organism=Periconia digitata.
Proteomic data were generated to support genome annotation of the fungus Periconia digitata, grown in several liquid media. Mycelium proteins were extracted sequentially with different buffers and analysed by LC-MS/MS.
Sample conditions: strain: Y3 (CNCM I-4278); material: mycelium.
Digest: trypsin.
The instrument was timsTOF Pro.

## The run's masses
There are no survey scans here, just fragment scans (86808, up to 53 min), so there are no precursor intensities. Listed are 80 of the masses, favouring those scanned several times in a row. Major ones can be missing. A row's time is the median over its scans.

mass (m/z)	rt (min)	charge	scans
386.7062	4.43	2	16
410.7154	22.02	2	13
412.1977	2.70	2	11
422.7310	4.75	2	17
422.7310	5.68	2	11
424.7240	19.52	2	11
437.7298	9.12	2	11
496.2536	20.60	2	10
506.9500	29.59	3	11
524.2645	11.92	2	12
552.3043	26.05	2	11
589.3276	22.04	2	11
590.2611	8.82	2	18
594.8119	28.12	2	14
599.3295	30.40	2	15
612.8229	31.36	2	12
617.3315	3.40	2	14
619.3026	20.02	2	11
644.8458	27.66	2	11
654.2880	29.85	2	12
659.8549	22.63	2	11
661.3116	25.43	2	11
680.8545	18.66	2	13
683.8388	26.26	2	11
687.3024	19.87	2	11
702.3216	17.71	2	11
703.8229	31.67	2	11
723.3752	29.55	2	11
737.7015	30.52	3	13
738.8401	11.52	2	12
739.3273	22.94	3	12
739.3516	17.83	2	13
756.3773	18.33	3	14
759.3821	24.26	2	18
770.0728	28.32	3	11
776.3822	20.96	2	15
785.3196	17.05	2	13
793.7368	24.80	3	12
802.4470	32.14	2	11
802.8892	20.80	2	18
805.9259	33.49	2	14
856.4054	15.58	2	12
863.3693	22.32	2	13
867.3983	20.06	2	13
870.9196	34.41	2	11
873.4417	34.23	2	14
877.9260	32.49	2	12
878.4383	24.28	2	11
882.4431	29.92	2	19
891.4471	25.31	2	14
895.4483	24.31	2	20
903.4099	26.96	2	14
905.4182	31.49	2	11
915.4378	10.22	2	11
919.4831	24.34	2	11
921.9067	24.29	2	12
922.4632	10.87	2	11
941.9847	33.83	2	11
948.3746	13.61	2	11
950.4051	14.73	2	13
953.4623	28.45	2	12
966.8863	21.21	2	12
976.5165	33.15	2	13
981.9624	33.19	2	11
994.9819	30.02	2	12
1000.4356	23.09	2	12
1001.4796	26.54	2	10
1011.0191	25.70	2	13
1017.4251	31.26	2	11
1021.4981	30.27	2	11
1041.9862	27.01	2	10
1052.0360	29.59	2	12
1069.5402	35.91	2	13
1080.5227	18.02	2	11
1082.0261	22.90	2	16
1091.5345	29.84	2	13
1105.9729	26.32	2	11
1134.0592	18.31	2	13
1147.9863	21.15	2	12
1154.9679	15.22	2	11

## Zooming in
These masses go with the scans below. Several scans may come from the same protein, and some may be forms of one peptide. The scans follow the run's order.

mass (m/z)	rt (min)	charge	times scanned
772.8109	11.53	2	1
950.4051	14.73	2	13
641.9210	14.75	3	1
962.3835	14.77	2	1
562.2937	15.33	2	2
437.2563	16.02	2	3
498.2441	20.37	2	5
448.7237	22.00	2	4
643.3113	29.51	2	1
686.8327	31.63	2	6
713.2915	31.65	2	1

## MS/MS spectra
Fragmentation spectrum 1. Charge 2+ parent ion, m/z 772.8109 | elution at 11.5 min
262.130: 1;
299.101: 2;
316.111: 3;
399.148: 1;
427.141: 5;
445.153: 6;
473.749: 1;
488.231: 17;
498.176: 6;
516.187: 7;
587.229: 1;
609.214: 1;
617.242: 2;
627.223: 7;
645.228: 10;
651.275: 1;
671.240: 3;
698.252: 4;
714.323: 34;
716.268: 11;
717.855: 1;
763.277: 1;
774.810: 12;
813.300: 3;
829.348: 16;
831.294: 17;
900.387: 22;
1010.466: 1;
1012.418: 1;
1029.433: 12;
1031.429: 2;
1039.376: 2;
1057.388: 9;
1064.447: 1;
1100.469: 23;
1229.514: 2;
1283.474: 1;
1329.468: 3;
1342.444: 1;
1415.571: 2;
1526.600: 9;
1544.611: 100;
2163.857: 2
Leading candidate: EDAEAEADPEPEDK
P(correct): 99%
Runners-up: n/a
Fragment annotation: 316.11: b3; 427.14: b4-H2O; 445.15: b4; 488.23: y4; 498.18: b5-H2O; 516.19: b5; 627.22: b6-H2O; 645.23: b6; 698.25: b7-H2O; 714.32: y6; 716.27: b7; 829.35: y7; 831.29: b8; 900.39: y8; 1029.43: y9; 1039.38: b10-H2O; 1057.39: b10; 1100.47: y10; 1229.51: y11; 1283.47: b12; 1415.57: y13; 1544.61: prec

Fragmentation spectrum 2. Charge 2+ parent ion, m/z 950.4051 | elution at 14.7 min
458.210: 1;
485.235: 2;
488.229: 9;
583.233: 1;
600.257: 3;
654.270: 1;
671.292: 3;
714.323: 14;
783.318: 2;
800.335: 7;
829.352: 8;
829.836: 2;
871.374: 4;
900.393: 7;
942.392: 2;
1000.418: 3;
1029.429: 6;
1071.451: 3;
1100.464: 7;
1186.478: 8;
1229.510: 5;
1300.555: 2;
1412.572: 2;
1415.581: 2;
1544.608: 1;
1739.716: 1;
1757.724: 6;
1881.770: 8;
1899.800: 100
Relative to scan 1, the neutral mass is about 355.19 Da heavier. Recurring here: that scan's y4, y6, y7, y8, y9, y10, y11 and y13. Shifted by that mass: scan 1's b3 to 671.29 (b7 here), b4 to 800.34 (b8 here), b5 to 871.37 (b9 here), b6 to 1000.42 (b10 here), b7 to 1071.45 (b11 here).
Leading candidate: AAVNEDAEAEADPEPEDK
P(correct): 99%
Runners-up: n/a
Fragment annotation: 485.24: b5; 488.23: y4; 583.23: b6-NH3; 600.26: b6; 654.27: b7-NH3; 671.29: b7; 714.32: y6; 783.32: b8-NH3; 800.34: b8; 829.35: y7; 829.84: y15++; 871.37: b9; 900.39: y8; 1000.42: b10; 1029.43: y9; 1071.45: b11; 1100.46: y10; 1186.48: b12; 1229.51: y11; 1300.56: y12; 1412.57: b14; 1415.58: y13; 1544.61: y14; 1739.72: y16-H2O; 1757.72: y16; 1899.80: prec

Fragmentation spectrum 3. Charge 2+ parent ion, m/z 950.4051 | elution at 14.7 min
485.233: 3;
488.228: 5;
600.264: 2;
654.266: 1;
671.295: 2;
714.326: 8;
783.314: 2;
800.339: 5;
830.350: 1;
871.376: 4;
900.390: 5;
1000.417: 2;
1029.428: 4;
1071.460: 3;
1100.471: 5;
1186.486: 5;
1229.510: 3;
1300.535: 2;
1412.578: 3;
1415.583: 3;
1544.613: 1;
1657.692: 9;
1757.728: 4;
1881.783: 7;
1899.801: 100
Same precursor as scan 2 and at about the same time. Recurring here: that scan's y8, y9, y10, y11, y12, y13, y14 and y16.
Leading candidate: AAVNEDAEAEADPEPEDK
P(correct): 99%
Runners-up: n/a
Fragment annotation: 485.23: b5; 488.23: y4; 600.26: b6; 654.27: b7-NH3; 671.30: b7; 714.33: y6; 783.31: b8-NH3; 800.34: b8; 871.38: b9; 900.39: y8; 1000.42: b10; 1029.43: y9; 1071.46: b11; 1100.47: y10; 1186.49: b12; 1229.51: y11; 1300.54: y12; 1412.58: b14; 1415.58: y13; 1544.61: y14; 1757.73: y16; 1899.80: prec

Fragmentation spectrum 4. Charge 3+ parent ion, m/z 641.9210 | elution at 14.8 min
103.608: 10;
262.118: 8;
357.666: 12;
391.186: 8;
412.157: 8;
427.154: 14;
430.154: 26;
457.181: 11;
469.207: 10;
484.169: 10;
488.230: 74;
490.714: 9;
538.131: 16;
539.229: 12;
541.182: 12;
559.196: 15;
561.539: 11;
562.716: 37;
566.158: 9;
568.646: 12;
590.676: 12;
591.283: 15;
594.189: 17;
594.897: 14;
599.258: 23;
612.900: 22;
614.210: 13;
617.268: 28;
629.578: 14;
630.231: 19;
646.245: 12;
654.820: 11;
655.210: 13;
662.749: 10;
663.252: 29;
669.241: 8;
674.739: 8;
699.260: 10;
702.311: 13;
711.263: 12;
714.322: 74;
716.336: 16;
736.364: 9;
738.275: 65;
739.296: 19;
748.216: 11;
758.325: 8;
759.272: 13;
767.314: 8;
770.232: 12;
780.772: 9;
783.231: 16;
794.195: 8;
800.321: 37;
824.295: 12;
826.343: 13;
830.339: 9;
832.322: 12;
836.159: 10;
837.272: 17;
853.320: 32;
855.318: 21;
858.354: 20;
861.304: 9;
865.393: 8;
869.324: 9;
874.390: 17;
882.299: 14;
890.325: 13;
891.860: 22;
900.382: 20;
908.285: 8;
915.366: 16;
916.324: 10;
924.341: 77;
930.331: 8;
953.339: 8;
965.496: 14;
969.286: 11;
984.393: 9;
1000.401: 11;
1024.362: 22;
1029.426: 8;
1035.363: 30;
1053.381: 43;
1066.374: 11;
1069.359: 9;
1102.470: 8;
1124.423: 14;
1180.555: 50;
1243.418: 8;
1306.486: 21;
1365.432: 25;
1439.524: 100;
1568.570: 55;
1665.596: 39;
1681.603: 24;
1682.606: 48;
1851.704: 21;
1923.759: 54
Compared with scan 2, the neutral mass is about 23.95 Da heavier. The peaks in common include that scan's b8, b10, y4 and y6. Shifted by that mass: scan 2's y8 to 924.34, y9 to 1053.38, y10 to 1124.42, y13 to 1439.52, y14 to 1568.57.
Leading candidate: AAVNEDAEAEADPEPEDK with an aluminium ion in place of three protons (+23.958 Da) (unlocalised)
P(correct): 90%
Runners-up: n/a
Fragment annotation: 357.67: y6++; 391.19: y3; 427.15: y7++; 430.15: internal NEDA; 488.23: y4; 561.54: y15+++; 562.72: y10++; 599.26: y5-H2O; 617.27: y5; 662.75: y12++; 711.26: y13-H2O++; 714.32: y6; 800.32: b8; 853.32: y7; 924.34: y8; 1000.40: b10; 1035.36: y9-H2O; 1053.38: y9; 1124.42: y10; 1306.49: y12-H2O; 1439.52: y13; 1568.57: y14; 1665.60: y15-NH3; 1682.61: y15; 1923.76: prec

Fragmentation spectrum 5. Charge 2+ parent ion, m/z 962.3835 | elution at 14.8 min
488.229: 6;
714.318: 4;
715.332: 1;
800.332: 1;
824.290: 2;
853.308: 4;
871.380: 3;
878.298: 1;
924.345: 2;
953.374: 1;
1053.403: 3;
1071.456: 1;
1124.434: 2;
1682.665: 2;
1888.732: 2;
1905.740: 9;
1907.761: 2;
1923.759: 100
Leading candidate: AAVNEDAEAEADPEPEDK, carrying an aluminium ion in place of three protons (+23.958 Da) at an undetermined site
P(correct): 40%
Runners-up: something unlisted [60%]
Fragment annotation: 488.23: y4; 714.32: y6; 800.33: b8; 853.31: y7; 871.38: b9; 924.35: y8; 953.37: prec-H2O++; 1053.40: y9; 1071.46: b11; 1124.43: y10; 1923.76: prec

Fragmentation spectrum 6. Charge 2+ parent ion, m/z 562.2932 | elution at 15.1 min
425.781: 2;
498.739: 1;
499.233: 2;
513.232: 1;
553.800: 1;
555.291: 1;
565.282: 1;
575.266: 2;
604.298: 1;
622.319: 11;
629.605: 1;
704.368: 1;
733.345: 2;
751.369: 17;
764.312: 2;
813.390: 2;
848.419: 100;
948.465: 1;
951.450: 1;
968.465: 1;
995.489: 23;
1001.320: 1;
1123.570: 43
Leading candidate: KFPEGTAFAR
P(correct): 90%
Runners-up: n/a
Fragment annotation: 622.32: y6; 751.37: y7; 848.42: y8; 995.49: y9

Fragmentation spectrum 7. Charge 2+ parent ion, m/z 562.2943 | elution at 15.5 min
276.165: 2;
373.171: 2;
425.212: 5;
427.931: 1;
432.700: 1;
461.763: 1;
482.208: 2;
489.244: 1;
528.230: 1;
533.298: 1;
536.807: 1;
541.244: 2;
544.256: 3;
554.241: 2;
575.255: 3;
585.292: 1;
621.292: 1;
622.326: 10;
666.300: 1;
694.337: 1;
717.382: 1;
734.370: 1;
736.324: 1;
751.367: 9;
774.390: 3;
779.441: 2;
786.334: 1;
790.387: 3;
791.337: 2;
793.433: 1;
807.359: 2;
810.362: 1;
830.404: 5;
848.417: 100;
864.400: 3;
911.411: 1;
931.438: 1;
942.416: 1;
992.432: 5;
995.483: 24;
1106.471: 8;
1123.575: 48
The same precursor as scan 6 and at about the same time. Shared peaks include that scan's y6, y7, y8 and y9.
Leading candidate: KFPEGTAFAR
P(correct): 90%
Runners-up: n/a
Fragment annotation: 489.24: y9-H2O++; 622.33: y6; 751.37: y7; 830.40: y8-H2O; 848.42: y8; 995.48: y9

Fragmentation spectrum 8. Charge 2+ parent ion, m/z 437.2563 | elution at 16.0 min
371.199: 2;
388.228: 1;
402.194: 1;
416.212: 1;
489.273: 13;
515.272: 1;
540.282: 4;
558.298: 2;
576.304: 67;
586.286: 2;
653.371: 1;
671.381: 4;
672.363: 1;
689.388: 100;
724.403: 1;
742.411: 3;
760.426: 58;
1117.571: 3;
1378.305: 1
Leading candidate: LALSTNVR
P(correct): 99%
Runners-up: n/a
Fragment annotation: 371.20: y3-NH3; 388.23: y3; 402.19: internal STNV; 416.21: internal LSTN; 489.27: y4; 558.30: y5-H2O; 576.30: y5; 671.38: y6-H2O; 672.36: y6-NH3; 689.39: y6; 742.41: y7-H2O; 760.43: y7

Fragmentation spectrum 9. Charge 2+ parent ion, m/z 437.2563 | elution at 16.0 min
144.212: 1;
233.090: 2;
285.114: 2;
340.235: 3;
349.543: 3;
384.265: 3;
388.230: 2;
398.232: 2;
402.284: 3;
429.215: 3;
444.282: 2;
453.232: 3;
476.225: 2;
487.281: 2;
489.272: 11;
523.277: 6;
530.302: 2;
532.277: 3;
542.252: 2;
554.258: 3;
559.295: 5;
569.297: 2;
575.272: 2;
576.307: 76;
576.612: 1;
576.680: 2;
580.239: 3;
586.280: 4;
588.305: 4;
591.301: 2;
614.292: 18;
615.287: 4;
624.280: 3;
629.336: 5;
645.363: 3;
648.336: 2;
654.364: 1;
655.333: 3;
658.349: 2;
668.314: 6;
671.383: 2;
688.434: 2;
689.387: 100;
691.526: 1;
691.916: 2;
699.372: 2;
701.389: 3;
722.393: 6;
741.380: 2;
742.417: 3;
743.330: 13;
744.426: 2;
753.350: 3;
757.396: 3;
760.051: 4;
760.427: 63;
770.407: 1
The same precursor as scan 8 and at about the same time. Shared peaks include scan 8's y3, y4, y5, y6 and y7.
Leading candidate: LALSTNVR
P(correct): 99%
Runners-up: n/a
Fragment annotation: 388.23: y3; 489.27: y4; 576.31: y5; 671.38: y6-H2O; 689.39: y6; 742.42: y7-H2O; 760.43: y7

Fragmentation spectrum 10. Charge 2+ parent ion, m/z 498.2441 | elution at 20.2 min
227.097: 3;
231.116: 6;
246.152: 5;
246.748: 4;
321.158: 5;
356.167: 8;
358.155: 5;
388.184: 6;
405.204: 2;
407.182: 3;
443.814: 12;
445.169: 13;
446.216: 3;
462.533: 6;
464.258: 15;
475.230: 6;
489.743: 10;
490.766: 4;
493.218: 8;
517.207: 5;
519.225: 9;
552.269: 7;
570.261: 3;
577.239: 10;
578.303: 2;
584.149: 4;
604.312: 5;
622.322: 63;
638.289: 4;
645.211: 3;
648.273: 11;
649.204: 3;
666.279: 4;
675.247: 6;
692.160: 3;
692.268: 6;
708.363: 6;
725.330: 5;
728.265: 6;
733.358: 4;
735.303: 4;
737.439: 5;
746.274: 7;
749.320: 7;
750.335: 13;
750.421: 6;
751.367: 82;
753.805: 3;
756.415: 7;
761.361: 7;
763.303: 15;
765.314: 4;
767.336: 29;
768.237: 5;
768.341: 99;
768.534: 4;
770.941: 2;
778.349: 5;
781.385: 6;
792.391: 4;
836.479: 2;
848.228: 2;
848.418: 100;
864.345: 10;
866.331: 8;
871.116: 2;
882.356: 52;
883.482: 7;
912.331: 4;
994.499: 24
Relative to scan 6, the neutral mass is about 128.10 Da lighter. Shared peaks include that scan's y6, y7 and y8.
Leading candidate: FPEGTAFAR
P(correct): 99%
Runners-up: n/a
Fragment annotation: 246.15: y2; 464.26: y4; 604.31: y6-H2O; 622.32: y6; 733.36: y7-H2O; 750.34: b7; 751.37: y7; 848.42: y8

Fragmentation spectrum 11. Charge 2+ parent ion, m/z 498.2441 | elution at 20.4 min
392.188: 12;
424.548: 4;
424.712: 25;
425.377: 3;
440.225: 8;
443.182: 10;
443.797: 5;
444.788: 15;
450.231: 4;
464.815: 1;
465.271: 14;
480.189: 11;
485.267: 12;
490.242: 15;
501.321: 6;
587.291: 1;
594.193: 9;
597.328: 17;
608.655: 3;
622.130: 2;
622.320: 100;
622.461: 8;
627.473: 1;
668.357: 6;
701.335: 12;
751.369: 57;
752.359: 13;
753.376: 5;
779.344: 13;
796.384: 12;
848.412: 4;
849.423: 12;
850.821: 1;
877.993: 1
Same precursor as scan 10 and at about the same time. Recurring here: that scan's y6, y7 and y8.
Leading candidate: FPEGTAFAR
P(correct): 85%
Runners-up: something unlisted [15%]
Fragment annotation: 424.71: y8++; 622.32: y6; 751.37: y7; 848.41: y8

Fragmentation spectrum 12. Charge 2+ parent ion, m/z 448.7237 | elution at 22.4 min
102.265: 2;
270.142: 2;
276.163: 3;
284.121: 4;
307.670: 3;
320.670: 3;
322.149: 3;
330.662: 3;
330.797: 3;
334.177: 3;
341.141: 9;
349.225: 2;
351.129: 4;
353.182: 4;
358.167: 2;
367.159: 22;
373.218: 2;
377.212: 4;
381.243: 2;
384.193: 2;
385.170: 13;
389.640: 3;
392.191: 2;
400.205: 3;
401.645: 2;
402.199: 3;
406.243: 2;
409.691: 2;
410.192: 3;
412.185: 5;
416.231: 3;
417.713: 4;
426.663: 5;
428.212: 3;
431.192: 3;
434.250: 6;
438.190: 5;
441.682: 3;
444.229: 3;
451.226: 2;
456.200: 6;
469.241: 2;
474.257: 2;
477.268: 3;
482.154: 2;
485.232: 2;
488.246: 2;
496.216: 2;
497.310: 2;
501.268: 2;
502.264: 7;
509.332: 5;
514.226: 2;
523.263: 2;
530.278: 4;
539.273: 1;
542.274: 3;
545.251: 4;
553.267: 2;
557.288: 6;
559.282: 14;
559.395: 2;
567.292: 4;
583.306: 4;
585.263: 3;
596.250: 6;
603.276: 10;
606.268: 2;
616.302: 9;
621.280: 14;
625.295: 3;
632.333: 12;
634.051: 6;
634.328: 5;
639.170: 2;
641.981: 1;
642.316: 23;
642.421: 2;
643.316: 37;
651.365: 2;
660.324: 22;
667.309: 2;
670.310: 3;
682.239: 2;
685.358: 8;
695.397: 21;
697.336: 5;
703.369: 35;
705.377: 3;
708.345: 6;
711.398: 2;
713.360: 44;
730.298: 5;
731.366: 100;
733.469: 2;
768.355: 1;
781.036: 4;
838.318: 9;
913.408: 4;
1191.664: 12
Leading candidate: KFPEGTAF
P(correct): 99%
Runners-up: n/a
Fragment annotation: 276.16: b2; 284.12: internal PEG; 322.15: b6-NH3++; 330.66: b6++; 373.22: b3; 385.17: internal PEGT; 485.23: b4-NH3; 502.26: b4; 559.28: b5; 603.28: y6-H2O; 621.28: y6; 632.33: a6; 642.32: b6-H2O; 643.32: b6-NH3; 660.32: b6; 703.37: a7; 713.36: b7-H2O; 731.37: b7; 768.36: y7

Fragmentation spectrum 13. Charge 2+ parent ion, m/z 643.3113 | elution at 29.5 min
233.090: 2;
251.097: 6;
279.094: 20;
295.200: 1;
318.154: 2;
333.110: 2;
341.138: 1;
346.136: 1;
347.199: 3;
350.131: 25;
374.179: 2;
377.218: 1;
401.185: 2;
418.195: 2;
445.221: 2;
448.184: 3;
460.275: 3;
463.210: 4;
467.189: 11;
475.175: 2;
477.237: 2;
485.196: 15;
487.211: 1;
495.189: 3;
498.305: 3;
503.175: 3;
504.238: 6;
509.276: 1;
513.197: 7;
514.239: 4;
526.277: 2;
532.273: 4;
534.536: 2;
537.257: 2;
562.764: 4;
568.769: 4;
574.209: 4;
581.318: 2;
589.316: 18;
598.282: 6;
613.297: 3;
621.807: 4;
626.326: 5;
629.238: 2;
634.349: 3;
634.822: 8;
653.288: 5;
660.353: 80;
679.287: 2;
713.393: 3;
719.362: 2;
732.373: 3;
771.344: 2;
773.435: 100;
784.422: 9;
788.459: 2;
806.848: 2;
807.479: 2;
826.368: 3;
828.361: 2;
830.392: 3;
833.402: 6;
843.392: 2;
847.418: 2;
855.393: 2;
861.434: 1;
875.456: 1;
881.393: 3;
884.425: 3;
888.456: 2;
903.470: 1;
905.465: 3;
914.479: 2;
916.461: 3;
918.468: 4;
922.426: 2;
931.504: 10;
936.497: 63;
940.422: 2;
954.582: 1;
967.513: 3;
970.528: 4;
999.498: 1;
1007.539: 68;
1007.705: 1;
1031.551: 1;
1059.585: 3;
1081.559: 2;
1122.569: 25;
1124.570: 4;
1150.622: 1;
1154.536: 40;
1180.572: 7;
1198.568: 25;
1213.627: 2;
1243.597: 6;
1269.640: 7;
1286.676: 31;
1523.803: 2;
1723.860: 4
Leading candidate: YDAYLAELAEK
P(correct): 99%
Runners-up: n/a
Fragment annotation: 279.09: b2; 350.13: b3; 460.28: y4; 495.19: b4-H2O; 513.20: b4; 589.32: y5; 660.35: y6; 773.44: y7; 826.37: b7; 936.50: y8; 1007.54: y9; 1122.57: y10

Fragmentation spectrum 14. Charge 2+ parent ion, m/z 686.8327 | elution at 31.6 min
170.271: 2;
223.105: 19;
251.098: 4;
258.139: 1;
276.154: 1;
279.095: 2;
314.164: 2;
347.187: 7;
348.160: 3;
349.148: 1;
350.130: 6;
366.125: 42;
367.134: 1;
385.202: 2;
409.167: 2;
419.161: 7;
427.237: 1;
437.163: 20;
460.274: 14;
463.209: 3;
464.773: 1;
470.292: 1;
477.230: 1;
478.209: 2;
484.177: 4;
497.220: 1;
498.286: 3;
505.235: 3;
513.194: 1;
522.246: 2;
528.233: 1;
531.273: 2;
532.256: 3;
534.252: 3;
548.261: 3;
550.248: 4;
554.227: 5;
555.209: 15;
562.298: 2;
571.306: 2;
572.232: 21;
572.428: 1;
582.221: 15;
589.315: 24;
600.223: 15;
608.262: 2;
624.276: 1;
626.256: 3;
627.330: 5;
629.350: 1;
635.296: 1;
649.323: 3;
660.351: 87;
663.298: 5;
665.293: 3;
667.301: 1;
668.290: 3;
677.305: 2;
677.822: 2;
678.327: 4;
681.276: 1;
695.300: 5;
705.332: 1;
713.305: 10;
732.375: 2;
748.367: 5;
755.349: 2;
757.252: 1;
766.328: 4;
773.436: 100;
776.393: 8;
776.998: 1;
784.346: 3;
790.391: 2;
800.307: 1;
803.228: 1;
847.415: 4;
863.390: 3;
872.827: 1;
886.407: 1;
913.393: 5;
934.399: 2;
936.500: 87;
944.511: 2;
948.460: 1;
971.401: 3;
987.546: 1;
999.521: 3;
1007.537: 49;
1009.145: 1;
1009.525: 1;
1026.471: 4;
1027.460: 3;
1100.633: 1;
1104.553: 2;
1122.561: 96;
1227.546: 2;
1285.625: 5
Relative to scan 13, the neutral mass is about 87.04 Da heavier. Shared peaks include scan 13's y4, y5, y6, y7, y8, y9 and y10. Shifted by that mass: scan 13's b3 to 437.16 (b4 here), b7 to 913.39 (b8 here).
Leading candidate: SYDAYLAELAEK
P(correct): 99%
Runners-up: n/a
Fragment annotation: 223.11: a2; 251.10: b2; 258.14: y2-H2O; 276.15: y2; 279.10: internal YD; 347.19: y3; 350.13: internal YDA; 366.13: b3; 409.17: a4; 437.16: b4; 460.27: y4; 477.23: internal YLAE; 513.19: internal YDAY; 571.31: y5-H2O; 572.23: a5; 582.22: b5-H2O; 589.32: y5; 600.22: b5; 660.35: y6; 677.82: prec-H2O++; 695.30: b6-H2O; 713.31: b6; 766.33: b7-H2O; 773.44: y7; 784.35: b7; 913.39: b8; 936.50: y8; 1007.54: y9; 1026.47: b9; 1104.55: y10-H2O; 1122.56: y10; 1285.63: y11

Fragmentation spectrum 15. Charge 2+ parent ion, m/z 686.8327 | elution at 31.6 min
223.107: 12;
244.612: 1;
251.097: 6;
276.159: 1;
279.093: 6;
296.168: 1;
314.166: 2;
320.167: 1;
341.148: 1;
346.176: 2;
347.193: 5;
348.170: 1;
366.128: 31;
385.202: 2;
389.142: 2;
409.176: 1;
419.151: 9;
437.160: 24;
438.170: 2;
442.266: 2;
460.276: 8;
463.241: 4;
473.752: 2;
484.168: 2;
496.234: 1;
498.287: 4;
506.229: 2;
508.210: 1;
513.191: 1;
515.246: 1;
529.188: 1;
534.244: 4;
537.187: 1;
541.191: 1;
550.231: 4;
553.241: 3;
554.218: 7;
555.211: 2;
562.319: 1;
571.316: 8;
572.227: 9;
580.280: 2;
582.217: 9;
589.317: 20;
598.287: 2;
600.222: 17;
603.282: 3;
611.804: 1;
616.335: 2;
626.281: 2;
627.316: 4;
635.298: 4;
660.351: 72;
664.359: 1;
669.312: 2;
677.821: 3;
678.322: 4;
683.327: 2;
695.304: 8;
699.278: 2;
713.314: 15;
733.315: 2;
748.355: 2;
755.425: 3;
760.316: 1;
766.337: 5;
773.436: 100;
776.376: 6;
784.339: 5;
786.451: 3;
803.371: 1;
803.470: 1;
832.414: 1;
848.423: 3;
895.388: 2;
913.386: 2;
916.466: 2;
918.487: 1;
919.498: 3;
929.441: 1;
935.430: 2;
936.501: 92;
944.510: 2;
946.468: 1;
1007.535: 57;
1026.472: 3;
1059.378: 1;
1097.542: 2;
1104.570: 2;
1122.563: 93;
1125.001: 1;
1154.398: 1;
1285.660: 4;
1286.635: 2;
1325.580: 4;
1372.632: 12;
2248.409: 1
The same precursor as scan 14 and at about the same time. Shared peaks include scan 14's y3, y4, y5, y6, y7, y8, y9 and y10.
Leading candidate: SYDAYLAELAEK
P(correct): 99%
Runners-up: n/a
Fragment annotation: 223.11: a2; 276.16: y2; 347.19: y3; 366.13: b3; 419.15: b4-H2O; 437.16: b4; 442.27: y4-H2O; 460.28: y4; 571.32: y5-H2O; 582.22: b5-H2O; 589.32: y5; 600.22: b5; 660.35: y6; 677.82: prec-H2O++; 678.32: prec-NH3++; 695.30: b6-H2O; 713.31: b6; 755.43: y7-H2O; 766.34: b7-H2O; 773.44: y7; 784.34: b7; 895.39: b8-H2O; 913.39: b8; 918.49: y8-H2O; 936.50: y8; 1007.54: y9; 1026.47: b9; 1104.57: y10-H2O; 1122.56: y10

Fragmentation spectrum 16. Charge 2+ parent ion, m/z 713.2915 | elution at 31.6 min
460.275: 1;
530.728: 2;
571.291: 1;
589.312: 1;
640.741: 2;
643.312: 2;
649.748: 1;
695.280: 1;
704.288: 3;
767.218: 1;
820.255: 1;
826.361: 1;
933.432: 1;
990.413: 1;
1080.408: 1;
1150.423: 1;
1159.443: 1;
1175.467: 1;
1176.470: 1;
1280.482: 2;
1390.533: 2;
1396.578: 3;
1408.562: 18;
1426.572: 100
Leading candidate: SYDAYLAELAEK + an iron(III) ion in place of three protons (+52.911 Da) (site open)
P(correct): 40%
Runners-up: something unlisted [60%]
Fragment annotation: 460.28: y4; 530.73: y9++; 704.29: prec-H2O++; 1150.42: b10; 1175.47: y10; 1176.47: y10 isotope

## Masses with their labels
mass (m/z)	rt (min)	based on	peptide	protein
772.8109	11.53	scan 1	EDAEAEADPEPEDK	Hyaluronan/mRNA-binding protein domain-containing protein (A0A9W4XIP1)
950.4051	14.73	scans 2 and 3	AAVNEDAEAEADPEPEDK	Hyaluronan/mRNA-binding protein domain-containing protein (A0A9W4XIP1)
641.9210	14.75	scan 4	AAVNEDAEAEADPEPEDK + an aluminium ion in place of three protons (+23.958 Da) (site open)	Hyaluronan/mRNA-binding protein domain-containing protein (A0A9W4XIP1)
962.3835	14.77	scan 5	AAVNEDAEAEADPEPEDK with an aluminium ion in place of three protons (+23.958 Da) (unlocalised) (only a guess)	Hyaluronan/mRNA-binding protein domain-containing protein (A0A9W4XIP1), if the peptide is right
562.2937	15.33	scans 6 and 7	KFPEGTAFAR	Hyaluronan/mRNA-binding protein domain-containing protein (A0A9W4XIP1)
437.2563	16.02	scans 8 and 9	LALSTNVR	Hyaluronan/mRNA-binding protein domain-containing protein (A0A9W4XIP1)
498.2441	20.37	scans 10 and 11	FPEGTAFAR	Hyaluronan/mRNA-binding protein domain-containing protein (A0A9W4XIP1)
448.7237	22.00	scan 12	KFPEGTAF	Hyaluronan/mRNA-binding protein domain-containing protein (A0A9W4XIP1)
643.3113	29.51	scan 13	YDAYLAELAEK	Hyaluronan/mRNA-binding protein domain-containing protein (A0A9W4XIP1)
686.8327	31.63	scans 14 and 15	SYDAYLAELAEK	Hyaluronan/mRNA-binding protein domain-containing protein (A0A9W4XIP1)
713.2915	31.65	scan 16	SYDAYLAELAEK with an iron(III) ion in place of three protons (+52.911 Da); the site is not settled (only a guess)	Hyaluronan/mRNA-binding protein domain-containing protein (A0A9W4XIP1), if the peptide is right

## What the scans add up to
- Scans 1, 2, 3, 4, 6, 7, 8, 9, 10, 11, 12, 13, 14 and 15: 8 peptides of Hyaluronan/mRNA-binding protein domain-containing protein (PDIGIT_LOCUS6114, A0A9W4XIP1). These scans cover residues 157-174, 177-188, 190-197 and 206-215 of its 318 residues. Scans 5 and 16 may belong here too.